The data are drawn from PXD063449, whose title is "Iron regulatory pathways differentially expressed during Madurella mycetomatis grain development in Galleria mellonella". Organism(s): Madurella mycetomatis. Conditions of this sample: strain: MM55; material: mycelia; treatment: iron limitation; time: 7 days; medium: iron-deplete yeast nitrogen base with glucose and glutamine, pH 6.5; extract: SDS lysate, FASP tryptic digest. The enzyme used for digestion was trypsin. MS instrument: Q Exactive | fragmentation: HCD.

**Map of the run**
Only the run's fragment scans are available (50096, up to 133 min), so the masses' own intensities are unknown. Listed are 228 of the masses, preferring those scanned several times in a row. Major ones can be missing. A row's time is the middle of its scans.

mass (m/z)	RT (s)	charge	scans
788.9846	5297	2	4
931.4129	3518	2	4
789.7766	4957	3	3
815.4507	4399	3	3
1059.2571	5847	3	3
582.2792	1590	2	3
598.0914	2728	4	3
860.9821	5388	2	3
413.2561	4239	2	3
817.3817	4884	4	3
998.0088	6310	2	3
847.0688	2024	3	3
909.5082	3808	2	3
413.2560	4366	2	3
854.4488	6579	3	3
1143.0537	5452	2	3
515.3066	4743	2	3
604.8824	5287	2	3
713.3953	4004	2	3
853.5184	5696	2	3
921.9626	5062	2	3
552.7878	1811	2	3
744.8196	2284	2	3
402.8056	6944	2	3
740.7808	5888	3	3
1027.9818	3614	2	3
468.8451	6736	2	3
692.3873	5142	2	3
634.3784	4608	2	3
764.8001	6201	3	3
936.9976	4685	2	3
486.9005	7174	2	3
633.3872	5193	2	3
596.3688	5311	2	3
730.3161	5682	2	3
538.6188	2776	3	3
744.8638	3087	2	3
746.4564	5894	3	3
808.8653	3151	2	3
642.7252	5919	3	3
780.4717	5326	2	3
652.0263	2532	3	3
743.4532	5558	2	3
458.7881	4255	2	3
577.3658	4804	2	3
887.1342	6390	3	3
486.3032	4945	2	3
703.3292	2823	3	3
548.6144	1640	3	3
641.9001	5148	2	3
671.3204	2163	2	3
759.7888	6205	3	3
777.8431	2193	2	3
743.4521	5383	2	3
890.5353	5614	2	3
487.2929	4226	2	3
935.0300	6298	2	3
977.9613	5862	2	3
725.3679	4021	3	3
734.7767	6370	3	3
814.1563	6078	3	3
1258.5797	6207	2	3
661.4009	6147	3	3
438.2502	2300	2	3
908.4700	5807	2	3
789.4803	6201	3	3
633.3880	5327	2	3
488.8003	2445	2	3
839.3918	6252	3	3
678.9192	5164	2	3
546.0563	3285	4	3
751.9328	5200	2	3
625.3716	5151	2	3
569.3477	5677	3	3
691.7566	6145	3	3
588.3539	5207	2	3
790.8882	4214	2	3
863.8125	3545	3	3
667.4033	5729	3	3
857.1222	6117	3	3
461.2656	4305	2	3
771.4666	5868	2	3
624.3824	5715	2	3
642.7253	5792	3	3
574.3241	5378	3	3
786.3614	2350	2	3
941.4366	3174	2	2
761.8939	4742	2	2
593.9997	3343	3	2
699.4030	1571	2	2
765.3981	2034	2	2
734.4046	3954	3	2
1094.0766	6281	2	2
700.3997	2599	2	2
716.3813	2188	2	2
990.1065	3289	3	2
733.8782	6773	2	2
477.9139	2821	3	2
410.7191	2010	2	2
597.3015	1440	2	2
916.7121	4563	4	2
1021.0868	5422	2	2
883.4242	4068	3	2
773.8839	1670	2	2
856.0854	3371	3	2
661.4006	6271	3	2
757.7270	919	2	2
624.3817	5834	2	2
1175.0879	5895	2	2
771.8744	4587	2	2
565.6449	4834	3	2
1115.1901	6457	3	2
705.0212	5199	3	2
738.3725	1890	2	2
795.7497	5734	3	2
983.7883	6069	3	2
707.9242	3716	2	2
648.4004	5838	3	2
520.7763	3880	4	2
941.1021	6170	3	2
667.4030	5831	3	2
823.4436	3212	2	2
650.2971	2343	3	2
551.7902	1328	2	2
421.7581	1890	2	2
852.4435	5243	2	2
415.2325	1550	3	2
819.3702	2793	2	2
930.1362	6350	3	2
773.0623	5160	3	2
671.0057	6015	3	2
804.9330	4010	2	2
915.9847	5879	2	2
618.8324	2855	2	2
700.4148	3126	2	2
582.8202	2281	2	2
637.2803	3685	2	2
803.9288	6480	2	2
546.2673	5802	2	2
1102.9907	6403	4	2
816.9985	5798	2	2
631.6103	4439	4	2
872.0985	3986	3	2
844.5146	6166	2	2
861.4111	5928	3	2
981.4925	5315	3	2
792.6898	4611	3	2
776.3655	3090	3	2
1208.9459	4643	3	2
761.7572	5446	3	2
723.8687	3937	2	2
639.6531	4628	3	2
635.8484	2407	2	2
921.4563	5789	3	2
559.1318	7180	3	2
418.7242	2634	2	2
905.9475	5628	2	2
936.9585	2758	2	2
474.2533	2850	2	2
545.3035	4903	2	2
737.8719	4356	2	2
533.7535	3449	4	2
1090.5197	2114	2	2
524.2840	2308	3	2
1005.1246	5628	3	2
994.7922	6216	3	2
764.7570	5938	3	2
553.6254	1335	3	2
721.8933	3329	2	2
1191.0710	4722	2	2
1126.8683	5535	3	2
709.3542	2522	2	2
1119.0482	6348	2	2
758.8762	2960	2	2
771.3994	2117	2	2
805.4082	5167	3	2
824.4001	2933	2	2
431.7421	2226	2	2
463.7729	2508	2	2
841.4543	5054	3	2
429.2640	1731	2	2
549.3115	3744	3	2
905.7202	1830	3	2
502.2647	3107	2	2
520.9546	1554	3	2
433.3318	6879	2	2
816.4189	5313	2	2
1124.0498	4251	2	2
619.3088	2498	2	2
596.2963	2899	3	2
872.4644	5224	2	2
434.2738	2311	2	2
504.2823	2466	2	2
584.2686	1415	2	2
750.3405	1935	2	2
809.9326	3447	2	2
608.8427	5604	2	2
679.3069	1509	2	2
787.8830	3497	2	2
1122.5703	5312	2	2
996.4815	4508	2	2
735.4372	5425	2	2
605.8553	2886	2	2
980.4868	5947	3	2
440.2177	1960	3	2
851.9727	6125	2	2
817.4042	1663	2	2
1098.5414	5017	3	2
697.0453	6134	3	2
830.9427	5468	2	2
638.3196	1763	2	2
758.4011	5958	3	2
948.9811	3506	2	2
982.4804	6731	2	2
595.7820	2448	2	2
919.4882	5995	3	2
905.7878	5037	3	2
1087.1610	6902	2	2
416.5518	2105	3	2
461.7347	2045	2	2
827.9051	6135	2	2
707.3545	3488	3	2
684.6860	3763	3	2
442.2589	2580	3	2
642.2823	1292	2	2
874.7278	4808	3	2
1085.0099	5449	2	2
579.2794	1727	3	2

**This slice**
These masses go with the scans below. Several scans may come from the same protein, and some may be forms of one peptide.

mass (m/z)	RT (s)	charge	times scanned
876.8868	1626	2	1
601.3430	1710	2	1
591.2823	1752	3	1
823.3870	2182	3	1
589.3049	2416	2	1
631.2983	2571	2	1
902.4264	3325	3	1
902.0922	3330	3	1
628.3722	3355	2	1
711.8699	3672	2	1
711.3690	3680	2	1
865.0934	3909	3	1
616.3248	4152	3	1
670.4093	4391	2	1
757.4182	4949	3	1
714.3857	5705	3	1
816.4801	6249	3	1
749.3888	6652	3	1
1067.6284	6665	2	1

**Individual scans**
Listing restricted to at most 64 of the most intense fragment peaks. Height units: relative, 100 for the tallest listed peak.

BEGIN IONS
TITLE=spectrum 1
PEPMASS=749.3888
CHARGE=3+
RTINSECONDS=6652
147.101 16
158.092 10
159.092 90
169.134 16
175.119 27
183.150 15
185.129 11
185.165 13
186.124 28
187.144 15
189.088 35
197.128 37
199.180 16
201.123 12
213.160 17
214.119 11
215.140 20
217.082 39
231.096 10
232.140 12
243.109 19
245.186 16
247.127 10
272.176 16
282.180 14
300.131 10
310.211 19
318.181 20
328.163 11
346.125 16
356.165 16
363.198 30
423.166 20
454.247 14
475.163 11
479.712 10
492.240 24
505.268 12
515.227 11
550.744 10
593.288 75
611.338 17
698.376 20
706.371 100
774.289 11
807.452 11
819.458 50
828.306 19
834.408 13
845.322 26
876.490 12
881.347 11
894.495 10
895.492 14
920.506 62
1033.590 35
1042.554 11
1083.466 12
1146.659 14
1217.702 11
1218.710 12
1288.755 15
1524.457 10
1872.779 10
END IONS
Identified fragments: 158.092 y1-NH3 | 175.119 y1 | 185.129 int(AL) | 187.144 int(LT-CO) | 189.088 a2 | 197.128 int(LT-H2O) | 215.140 int(LT) | 217.082 b2 | 231.096 int(TE) | 300.131 int(ANN) | 346.125 b3 | 363.198 y3 | 475.163 b4 | 492.240 y4 | 593.288 y5 | 706.371 y6 | 774.289 b7 | 819.458 y7 | 828.306 b8-NH3 | 845.322 b8 | 920.506 y8 | 1033.590 y9 | 1083.466 b11-NH3 | 1146.659 y10 | 1217.702 y11 | 1218.710 y11 13C | 1288.755 y12
Hits:
#1 SEEEANNALAALLTLLTESTR (secure, 99%)

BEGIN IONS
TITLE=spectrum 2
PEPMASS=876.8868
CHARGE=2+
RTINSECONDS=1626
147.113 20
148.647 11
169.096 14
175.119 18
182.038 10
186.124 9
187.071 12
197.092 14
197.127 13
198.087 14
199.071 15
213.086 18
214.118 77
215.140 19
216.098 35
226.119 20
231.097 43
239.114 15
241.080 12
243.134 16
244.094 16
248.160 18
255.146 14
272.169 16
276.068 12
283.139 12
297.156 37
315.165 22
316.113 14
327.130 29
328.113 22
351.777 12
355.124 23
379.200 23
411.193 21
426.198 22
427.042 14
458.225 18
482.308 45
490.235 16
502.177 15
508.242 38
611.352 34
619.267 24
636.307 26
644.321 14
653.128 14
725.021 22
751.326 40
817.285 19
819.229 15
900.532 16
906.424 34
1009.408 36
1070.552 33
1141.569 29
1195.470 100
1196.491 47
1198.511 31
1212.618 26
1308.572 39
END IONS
Identified fragments: 147.113 y1 | 186.124 a2 | 197.092 b2-NH3 | 214.118 b2 | 248.160 y2 | 297.156 b3-H2O | 315.165 b3 | 316.113 int(GEE) | 379.200 y3 | 426.198 b4-H2O | 458.225 int(NTEL) | 490.235 y4-H2O | 502.177 int(EEDQ) | 508.242 y4 | 619.267 y5-NH3 | 636.307 y5 | 751.326 y6 | 1009.408 y8 | 1195.470 y10 | 1308.572 y11
Hits:
#1 VNTELGEEEDQEMTK isolated at M+1 (secure, 99%)

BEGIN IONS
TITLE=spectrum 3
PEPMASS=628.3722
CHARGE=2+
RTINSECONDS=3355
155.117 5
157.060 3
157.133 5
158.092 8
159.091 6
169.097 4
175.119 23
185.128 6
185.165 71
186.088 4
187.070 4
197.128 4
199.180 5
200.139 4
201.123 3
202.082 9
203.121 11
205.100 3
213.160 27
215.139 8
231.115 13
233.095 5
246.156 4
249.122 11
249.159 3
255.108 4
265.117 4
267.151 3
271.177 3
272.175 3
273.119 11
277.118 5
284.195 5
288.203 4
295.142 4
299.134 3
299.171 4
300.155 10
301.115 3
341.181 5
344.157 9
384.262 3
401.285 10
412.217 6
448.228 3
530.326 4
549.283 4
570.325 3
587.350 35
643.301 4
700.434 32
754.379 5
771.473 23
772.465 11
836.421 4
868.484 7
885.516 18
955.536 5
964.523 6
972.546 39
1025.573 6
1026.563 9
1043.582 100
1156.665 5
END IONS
Identified fragments: 157.133 int(IA-CO) | 158.092 y1-NH3 | 175.119 y1 | 185.128 int(IA) | 185.165 a2 | 186.088 int(NA) | 187.070 int(GE) | 202.082 int(SN) | 213.160 b2 | 255.108 int(ASN-H2O) | 271.177 y2-NH3 | 273.119 int(ASN) | 284.195 b3 | 288.203 y2 | 299.171 int(NAL) | 300.155 int(LGE) | 344.157 int(ASNA) | 384.262 y3-NH3 | 401.285 y3 | 530.326 y4 | 570.325 y5-NH3 | 587.350 y5 | 700.434 y6 | 771.473 y7 | 868.484 y8-NH3 | 885.516 y8 | 972.546 y9 | 1025.573 y10-H2O | 1026.563 y10-NH3 | 1043.582 y10 | 1156.665 y11
Hits:
#1 VIASNALGELIR (secure, 99%)

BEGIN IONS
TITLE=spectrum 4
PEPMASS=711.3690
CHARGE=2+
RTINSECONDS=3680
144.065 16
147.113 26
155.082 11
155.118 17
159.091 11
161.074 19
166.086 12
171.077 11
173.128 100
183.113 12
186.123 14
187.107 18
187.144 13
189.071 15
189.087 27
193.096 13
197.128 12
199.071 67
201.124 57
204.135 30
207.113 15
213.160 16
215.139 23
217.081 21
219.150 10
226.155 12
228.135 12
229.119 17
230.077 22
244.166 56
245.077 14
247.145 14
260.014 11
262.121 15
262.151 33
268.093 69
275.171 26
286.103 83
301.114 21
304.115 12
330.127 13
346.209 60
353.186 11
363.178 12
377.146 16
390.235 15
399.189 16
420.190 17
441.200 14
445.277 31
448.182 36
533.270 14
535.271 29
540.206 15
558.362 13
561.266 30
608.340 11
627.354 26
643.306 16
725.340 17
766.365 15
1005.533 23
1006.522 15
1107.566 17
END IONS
Identified fragments: 147.113 y1 | 186.123 y2-H2O | 187.107 y2-NH3 | 189.087 a2 | 199.071 b2-H2O | 204.135 y2 | 217.081 b2 | 275.171 y3 | 286.103 b3-H2O | 301.114 int(ADN) | 304.115 b3 | 346.209 y4 | 377.146 int(DNF) | 399.189 b4-H2O | 445.277 y5 | 448.182 int(ADNF) | 558.362 y6 | 1005.533 y10
Hits:
#1 DTSIADNFIVAAGK (secure, 99%)

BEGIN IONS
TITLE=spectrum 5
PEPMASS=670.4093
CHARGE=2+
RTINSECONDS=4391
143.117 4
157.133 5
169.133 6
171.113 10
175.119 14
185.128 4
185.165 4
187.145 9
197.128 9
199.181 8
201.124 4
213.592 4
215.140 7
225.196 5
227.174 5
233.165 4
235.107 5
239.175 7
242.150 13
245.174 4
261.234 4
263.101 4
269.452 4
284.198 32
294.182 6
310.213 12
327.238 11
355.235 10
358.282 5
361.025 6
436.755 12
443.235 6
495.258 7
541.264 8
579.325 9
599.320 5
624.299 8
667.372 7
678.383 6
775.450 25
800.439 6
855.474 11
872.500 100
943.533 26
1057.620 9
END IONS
Identified fragments: 143.117 a2 | 157.133 int(LA-CO) | 169.133 int(PV-CO) | 171.113 b2 | 175.119 y1 | 185.128 int(LA) | 197.128 int(PV) | 199.181 int(LL-CO) | 227.174 int(LL) | 284.198 b3 | 294.182 int(PPV) | 355.235 int(GLLA) | 436.755 y8++ | 579.325 y5 | 599.320 int(PPVFAS) | 678.383 y6 | 775.450 y7 | 855.474 y8-NH3 | 872.500 y8 | 943.533 y9
Hits:
#1 LGLLAPPVFASVR (secure, 99%)

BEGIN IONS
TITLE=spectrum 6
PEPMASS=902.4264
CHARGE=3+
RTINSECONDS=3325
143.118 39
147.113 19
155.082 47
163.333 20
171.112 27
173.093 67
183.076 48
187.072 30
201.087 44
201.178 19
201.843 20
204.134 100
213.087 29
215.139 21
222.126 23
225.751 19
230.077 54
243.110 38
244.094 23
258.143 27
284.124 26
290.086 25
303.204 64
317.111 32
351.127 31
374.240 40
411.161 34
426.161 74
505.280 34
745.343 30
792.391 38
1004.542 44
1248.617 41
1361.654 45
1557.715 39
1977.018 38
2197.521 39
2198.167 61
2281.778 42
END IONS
Identified fragments: 147.113 y1 | 173.093 a2 | 183.076 b2-H2O | 201.087 b2 | 204.134 y2 | 243.110 int(GGAG) | 244.094 int(EGG) | 258.143 int(GLS) | 303.204 y3 | 317.111 int(SND) | 374.240 y4 | 426.161 b5-H2O | 505.280 y5 | 792.391 y24+++ | 1004.542 y9 | 1248.617 y11
Hits:
#1 EAEGGAGGLGLSNDEVEDEKELMAVGK isolated at M+1 (probable, 90%)

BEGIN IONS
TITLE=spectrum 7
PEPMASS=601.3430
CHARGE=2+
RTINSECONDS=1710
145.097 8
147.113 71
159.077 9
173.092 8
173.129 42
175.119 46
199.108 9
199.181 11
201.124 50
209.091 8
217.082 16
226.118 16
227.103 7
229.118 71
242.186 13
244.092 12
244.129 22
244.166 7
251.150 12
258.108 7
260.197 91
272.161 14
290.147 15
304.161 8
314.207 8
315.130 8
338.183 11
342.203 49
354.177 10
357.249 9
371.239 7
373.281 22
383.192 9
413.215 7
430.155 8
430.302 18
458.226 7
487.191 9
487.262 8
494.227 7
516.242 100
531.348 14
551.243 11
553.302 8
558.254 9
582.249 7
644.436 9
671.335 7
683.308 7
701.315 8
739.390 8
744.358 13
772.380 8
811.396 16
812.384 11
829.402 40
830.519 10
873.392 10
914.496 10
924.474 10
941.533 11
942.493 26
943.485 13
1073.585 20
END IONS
Identified fragments: 147.113 y1 | 242.186 y2-H2O | 260.197 y2 | 272.161 int(VAT) | 354.177 b4-H2O | 373.281 y3 | 430.302 y4 | 531.348 y5 | 671.335 b7 | 772.380 b8 | 811.396 b9-H2O | 812.384 b9-NH3 | 829.402 b9 | 914.496 a10 | 924.474 b10-H2O | 942.493 b10
Hits:
#1 NVSAEVATGLLK (probable, 90%)

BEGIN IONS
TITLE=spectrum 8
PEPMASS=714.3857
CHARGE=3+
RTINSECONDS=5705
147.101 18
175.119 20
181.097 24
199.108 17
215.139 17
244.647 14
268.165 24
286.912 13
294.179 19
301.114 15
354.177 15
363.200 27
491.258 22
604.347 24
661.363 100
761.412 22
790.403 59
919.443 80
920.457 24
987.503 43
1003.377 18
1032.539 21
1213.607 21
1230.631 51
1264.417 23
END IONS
Identified fragments: 175.119 y1 | 181.097 int(PT-H2O) | 199.108 int(PT) | 215.139 int(TL) | 301.114 b4 | 363.200 y3 | 491.258 y4 | 604.347 y5 | 661.363 y6 | 790.403 y7 | 919.443 y8 | 1032.539 y9 | 1213.607 y11-NH3 | 1230.631 y11
Hits:
#1 AGDGVLATLLPTLEEGLQTSR (secure, 99%)

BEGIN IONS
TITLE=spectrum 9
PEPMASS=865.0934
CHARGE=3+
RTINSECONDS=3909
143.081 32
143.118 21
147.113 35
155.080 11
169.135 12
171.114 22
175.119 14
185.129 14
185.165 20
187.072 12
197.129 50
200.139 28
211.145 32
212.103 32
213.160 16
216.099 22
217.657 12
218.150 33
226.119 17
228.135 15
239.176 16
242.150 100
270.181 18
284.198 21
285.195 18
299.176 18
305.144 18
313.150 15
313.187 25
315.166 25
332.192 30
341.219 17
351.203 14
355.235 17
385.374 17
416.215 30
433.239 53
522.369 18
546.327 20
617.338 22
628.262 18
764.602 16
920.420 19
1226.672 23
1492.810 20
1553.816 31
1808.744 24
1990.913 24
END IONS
Identified fragments: 143.081 b2 | 147.113 y1 | 200.139 y2-H2O | 218.150 y2 | 242.150 b3 | 270.181 int(VLG) | 284.198 int(AVL) | 315.166 y3-NH3 | 332.192 y3 | 341.219 int(AVLG) | 355.235 b4 | 416.215 y4-NH3 | 433.239 y4 | 546.327 y5 | 920.420 y16++
Hits:
#1 AAVLGLIDMETDERDNAMTITNAK isolated at M+1 (probable, 90%)

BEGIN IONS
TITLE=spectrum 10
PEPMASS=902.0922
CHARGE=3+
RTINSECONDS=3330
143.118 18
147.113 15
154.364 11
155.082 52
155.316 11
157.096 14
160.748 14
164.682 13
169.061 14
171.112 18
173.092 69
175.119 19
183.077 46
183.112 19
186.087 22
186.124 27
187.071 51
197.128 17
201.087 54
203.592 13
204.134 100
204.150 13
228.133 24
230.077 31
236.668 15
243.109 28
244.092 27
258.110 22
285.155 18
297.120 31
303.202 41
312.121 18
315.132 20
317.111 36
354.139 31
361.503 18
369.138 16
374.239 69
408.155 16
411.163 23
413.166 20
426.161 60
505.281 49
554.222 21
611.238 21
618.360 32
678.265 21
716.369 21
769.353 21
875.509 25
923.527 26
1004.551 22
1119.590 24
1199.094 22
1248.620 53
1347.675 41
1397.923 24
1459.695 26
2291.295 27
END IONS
Identified fragments: 143.118 int(GL-CO) | 147.113 y1 | 157.096 int(VG) | 169.061 int(EG-H2O) | 171.112 int(GL) | 173.092 a2 | 183.077 b2-H2O | 186.087 int(GGA) | 186.124 y2-H2O | 187.071 int(EG) | 201.087 b2 | 204.134 y2 | 228.133 int(GGL) | 230.077 int(ND) | 243.109 int(GGAG) | 244.092 int(EGG) | 258.110 int(AEG) | 285.155 int(GGLG) | 303.202 y3 | 312.121 b3-H2O | 315.132 int(AEGG) | 317.111 int(SND) | 369.138 b4-H2O | 374.239 y4 | 426.161 b5-H2O | 505.281 y5 | 554.222 b7-H2O | 611.238 b8-H2O | 618.360 y6 | 875.509 y8 | 1004.551 y9 | 1119.590 y10 | 1248.620 y11 | 1347.675 y12 | 1459.695 y13-NH3
Hits:
#1 EAEGGAGGLGLSNDEVEDEKELMAVGK (probable, 90%)

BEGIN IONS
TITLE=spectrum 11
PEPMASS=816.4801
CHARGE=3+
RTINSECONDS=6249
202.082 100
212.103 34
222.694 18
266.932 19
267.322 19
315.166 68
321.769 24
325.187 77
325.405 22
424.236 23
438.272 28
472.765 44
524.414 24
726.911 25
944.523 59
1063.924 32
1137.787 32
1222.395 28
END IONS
Identified fragments: 202.082 b2 | 212.103 int(PN) | 315.166 b3 | 325.187 int(LPN) | 424.236 y8++ | 438.272 int(ILPN) | 472.765 y9++ | 726.911 y14-NH3++ | 944.523 y9
Hits:
#1 SNIILPNLIPTLITPPISAFNAK (uncertain, 60%)

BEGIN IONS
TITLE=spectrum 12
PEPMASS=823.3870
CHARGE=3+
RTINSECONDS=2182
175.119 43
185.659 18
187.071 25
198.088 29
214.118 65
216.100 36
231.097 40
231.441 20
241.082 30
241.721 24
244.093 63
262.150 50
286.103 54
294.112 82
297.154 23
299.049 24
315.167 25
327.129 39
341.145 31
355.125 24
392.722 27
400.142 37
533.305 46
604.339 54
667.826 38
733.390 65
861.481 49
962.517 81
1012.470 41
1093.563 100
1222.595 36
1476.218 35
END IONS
Identified fragments: 175.119 y1 | 187.071 int(GE) | 214.118 b2 | 231.097 int(TE) | 244.093 int(DQ) | 297.154 b3-H2O | 315.167 b3 | 533.305 y5 | 604.339 y6 | 733.390 y7 | 861.481 y8 | 962.517 y9 | 1093.563 y10 | 1222.595 y11
Hits:
#1 VNTELGEEEDQEMTKEAGTSLR isolated at M+2 (probable, 90%)

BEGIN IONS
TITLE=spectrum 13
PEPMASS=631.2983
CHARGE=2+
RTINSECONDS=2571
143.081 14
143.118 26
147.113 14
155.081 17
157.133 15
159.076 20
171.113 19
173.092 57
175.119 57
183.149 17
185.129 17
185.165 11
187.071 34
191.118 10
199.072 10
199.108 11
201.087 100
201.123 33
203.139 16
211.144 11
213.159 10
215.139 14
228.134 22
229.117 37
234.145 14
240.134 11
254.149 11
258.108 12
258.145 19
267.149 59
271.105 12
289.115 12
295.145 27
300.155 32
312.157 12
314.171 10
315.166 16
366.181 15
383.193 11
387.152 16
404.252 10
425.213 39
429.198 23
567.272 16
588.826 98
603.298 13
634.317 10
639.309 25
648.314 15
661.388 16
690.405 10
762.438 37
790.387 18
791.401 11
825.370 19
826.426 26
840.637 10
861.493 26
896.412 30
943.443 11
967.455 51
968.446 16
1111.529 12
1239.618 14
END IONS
Identified fragments: 175.119 y1 | 258.108 int(AAD) | 267.149 a2 | 295.145 b2 | 366.181 b3 | 425.213 y3 | 639.309 y5 | 825.370 y7 | 896.412 y8 | 967.455 y9
Hits:
#1 FFAAADVDYSR (secure, 99%)

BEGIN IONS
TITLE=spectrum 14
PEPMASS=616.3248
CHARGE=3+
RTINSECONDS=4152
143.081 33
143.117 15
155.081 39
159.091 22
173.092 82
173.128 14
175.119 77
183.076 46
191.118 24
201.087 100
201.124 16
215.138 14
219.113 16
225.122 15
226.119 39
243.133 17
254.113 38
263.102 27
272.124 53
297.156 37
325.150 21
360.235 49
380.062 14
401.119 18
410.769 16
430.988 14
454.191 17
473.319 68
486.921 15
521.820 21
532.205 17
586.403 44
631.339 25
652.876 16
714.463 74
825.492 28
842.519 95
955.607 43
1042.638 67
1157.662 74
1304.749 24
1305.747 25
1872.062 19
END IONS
Identified fragments: 143.081 int(AA) | 173.092 a2 | 173.128 int(SL-CO) | 175.119 y1 | 183.076 b2-H2O | 191.118 int(AF-CO) | 201.087 b2 | 201.124 int(SL) | 219.113 int(AF) | 254.113 b3-H2O | 263.102 int(FD) | 272.124 b3 | 325.150 b4-H2O | 360.235 y3 | 454.191 b5-H2O | 473.319 y4 | 521.820 y9++ | 586.403 y5 | 652.876 y11++ | 714.463 y6 | 825.492 y7-NH3 | 842.519 y7 | 955.607 y8 | 1042.638 y9 | 1157.662 y10
Hits:
#1 EAAAEAFDSLQQILGKR (secure, 99%)

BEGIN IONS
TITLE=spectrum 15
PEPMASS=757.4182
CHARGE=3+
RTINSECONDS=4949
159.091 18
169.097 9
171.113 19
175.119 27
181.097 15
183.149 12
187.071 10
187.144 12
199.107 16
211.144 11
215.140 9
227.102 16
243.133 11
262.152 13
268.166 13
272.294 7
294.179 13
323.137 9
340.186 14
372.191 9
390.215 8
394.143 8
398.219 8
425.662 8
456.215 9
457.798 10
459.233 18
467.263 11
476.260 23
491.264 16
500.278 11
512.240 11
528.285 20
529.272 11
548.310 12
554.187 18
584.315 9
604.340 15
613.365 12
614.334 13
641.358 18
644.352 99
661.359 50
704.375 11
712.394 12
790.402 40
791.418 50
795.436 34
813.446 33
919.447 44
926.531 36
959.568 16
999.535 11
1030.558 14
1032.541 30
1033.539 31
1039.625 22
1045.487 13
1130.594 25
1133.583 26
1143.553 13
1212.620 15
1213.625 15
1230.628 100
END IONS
Identified fragments: 171.113 int(GL) | 175.119 y1 | 181.097 int(PT-H2O) | 183.149 int(LP-CO) | 187.071 int(EG) | 187.144 int(TL-CO) | 199.107 int(PT) | 211.144 int(LP) | 215.140 int(TL) | 243.133 int(LE) | 262.152 y2 | 372.191 b4 | 398.219 b9-H2O++ | 491.264 y4 | 528.285 b6 | 604.340 y5 | 613.365 a7 | 641.358 b7 | 661.359 y6 | 712.394 b8 | 790.402 y7 | 795.436 b9-H2O | 813.446 b9 | 919.447 y8 | 926.531 b10 | 1032.541 y9 | 1033.539 y9 13C | 1039.625 b11 | 1133.583 y10 | 1212.620 y11-H2O | 1213.625 y11-NH3 | 1230.628 y11
Hits:
#1 KAGDGVLATLLPTLEEGLQTSR isolated at M+1 (secure, 99%)

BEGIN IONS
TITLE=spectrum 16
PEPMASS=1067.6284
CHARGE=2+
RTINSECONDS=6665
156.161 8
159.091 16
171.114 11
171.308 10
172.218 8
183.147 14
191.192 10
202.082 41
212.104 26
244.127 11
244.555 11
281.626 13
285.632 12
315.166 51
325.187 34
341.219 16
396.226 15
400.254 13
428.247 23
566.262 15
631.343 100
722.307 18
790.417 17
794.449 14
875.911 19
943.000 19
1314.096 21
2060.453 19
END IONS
Identified fragments: 202.082 b2 | 315.166 b3 | 325.187 int(LPN) | 341.219 int(NII) | 400.254 a4 | 428.247 b4 | 631.343 y6
Hits:
#1 SNIILPNLIPTLITPPISAF (uncertain, 55%)

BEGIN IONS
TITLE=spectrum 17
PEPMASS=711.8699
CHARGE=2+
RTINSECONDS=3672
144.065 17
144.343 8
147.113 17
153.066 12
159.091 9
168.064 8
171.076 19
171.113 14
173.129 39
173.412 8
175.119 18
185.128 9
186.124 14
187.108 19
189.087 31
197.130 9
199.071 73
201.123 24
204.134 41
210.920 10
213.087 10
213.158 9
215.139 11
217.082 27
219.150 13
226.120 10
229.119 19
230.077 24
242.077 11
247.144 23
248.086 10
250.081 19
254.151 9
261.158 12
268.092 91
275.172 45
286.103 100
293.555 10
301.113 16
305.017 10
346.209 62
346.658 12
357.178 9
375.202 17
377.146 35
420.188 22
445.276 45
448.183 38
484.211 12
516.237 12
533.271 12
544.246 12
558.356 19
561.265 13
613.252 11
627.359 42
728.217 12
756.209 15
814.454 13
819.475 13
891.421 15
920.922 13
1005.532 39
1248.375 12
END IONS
Identified fragments: 147.113 y1 | 186.124 y2-H2O | 187.108 y2-NH3 | 189.087 a2 | 199.071 b2-H2O | 204.134 y2 | 217.082 b2 | 275.172 y3 | 286.103 b3-H2O | 301.113 int(ADN) | 346.209 y4 | 375.202 int(NFI) | 377.146 int(DNF) | 445.276 y5 | 448.183 int(ADNF) | 558.356 y6 | 819.475 y8 | 1005.532 y10
Hits:
#1 DTSIADNFIVAAGK isolated at M+1 (secure, 99%)

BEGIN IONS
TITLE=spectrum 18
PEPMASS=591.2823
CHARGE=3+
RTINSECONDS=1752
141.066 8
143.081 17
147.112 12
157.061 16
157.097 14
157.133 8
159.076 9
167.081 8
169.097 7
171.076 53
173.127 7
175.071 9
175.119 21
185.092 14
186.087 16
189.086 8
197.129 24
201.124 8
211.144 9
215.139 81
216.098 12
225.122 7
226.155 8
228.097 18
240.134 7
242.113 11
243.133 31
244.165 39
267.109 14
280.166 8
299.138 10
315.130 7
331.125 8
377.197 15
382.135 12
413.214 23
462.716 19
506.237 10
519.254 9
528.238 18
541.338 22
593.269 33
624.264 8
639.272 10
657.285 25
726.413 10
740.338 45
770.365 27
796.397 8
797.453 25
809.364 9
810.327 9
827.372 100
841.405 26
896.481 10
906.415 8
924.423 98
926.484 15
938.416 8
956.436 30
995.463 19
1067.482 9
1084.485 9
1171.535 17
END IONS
Identified fragments: 147.112 y1 | 215.139 a2 | 225.122 b2-H2O | 243.133 b2 | 315.130 int(QDA) | 331.125 int(SQD) | 382.135 int(EDH) | 413.214 y3 | 528.238 y4 | 639.272 y5-H2O | 657.285 y5 | 740.338 b14-NH3++ | 770.365 y6 | 841.405 y7 | 938.416 y8-H2O | 956.436 y8 | 1084.485 y9 | 1171.535 y10
Hits:
#1 ELISSASQDALEDHEK (secure, 99%)

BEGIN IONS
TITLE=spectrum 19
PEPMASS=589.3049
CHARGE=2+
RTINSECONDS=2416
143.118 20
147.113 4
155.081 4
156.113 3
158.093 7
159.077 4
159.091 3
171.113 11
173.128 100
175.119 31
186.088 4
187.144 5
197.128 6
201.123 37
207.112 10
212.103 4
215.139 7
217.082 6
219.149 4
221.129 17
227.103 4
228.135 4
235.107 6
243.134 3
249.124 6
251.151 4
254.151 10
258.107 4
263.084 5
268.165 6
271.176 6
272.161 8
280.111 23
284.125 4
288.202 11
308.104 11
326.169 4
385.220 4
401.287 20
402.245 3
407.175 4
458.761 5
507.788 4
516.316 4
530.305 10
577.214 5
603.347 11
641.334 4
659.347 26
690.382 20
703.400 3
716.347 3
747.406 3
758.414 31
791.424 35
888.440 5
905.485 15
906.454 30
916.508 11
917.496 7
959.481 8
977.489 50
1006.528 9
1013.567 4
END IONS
Identified fragments: 158.093 y1-NH3 | 173.128 a2 | 175.119 y1 | 201.123 b2 | 217.082 int(DT) | 254.151 b3-H2O | 271.176 y2-NH3 | 272.161 b3 | 288.202 y2 | 401.287 y3 | 516.316 y4 | 603.347 y5 | 690.382 y6 | 791.424 y7 | 888.440 y8-H2O | 906.454 y8 | 959.481 y9-H2O | 977.489 y9
Hits:
#1 SLADTSSDLLR (secure, 99%)

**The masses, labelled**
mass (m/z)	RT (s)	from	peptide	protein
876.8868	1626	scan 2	VNTELGEEEDQEMTK isolated at M+1	eIF-2-alpha kinase activator GCN1 (A0A175WD14)
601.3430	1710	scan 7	NVSAEVATGLLK	eIF-2-alpha kinase activator GCN1 (A0A175WD14)
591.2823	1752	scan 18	ELISSASQDALEDHEK	eIF-2-alpha kinase activator GCN1 (A0A175WD14)
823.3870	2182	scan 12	VNTELGEEEDQEMTKEAGTSLR isolated at M+2	eIF-2-alpha kinase activator GCN1 (A0A175WD14)
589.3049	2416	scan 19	SLADTSSDLLR	eIF-2-alpha kinase activator GCN1 (A0A175WD14)
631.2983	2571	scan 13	FFAAADVDYSR	eIF-2-alpha kinase activator GCN1 (A0A175WD14)
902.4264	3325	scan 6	EAEGGAGGLGLSNDEVEDEKELMAVGK isolated at M+1	eIF-2-alpha kinase activator GCN1 (A0A175WD14)
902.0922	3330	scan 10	EAEGGAGGLGLSNDEVEDEKELMAVGK	eIF-2-alpha kinase activator GCN1 (A0A175WD14)
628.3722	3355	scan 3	VIASNALGELIR	eIF-2-alpha kinase activator GCN1 (A0A175WD14)
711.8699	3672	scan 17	DTSIADNFIVAAGK isolated at M+1	eIF-2-alpha kinase activator GCN1 (A0A175WD14)
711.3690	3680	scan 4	DTSIADNFIVAAGK	eIF-2-alpha kinase activator GCN1 (A0A175WD14)
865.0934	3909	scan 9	AAVLGLIDMETDERDNAMTITNAK isolated at M+1	eIF-2-alpha kinase activator GCN1 (A0A175WD14)
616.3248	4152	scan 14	EAAAEAFDSLQQILGKR	eIF-2-alpha kinase activator GCN1 (A0A175WD14)
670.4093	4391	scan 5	LGLLAPPVFASVR	eIF-2-alpha kinase activator GCN1 (A0A175WD14)
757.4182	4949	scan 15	KAGDGVLATLLPTLEEGLQTSR isolated at M+1	eIF-2-alpha kinase activator GCN1 (A0A175WD14)
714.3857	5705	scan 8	AGDGVLATLLPTLEEGLQTSR	eIF-2-alpha kinase activator GCN1 (A0A175WD14)
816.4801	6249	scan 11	SNIILPNLIPTLITPPISAFNAK (uncertain)	eIF-2-alpha kinase activator GCN1 (A0A175WD14), if the peptide is right
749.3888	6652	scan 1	SEEEANNALAALLTLLTESTR	eIF-2-alpha kinase activator GCN1 (A0A175WD14)
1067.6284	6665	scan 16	SNIILPNLIPTLITPPISAF (uncertain)	eIF-2-alpha kinase activator GCN1 (A0A175WD14), if the peptide is right

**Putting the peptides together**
- Scans 1, 2, 3, 4, 5, 6, 7, 8, 9, 10, 12, 13, 14, 15, 17, 18 and 19: 15 peptides of eIF-2-alpha kinase activator GCN1 (MMYC01_202657, A0A175WD14). These scans cover residues 1828-1849, 1917-1950, 1964-1979, 1998-2014, 2029-2049, 2158-2168, 2331-2341, 2401-2424, 2432-2443, 2491-2504, 2559-2571 and 2636-2662 of its 2673 residues. Scans 11 and 16 may belong here too.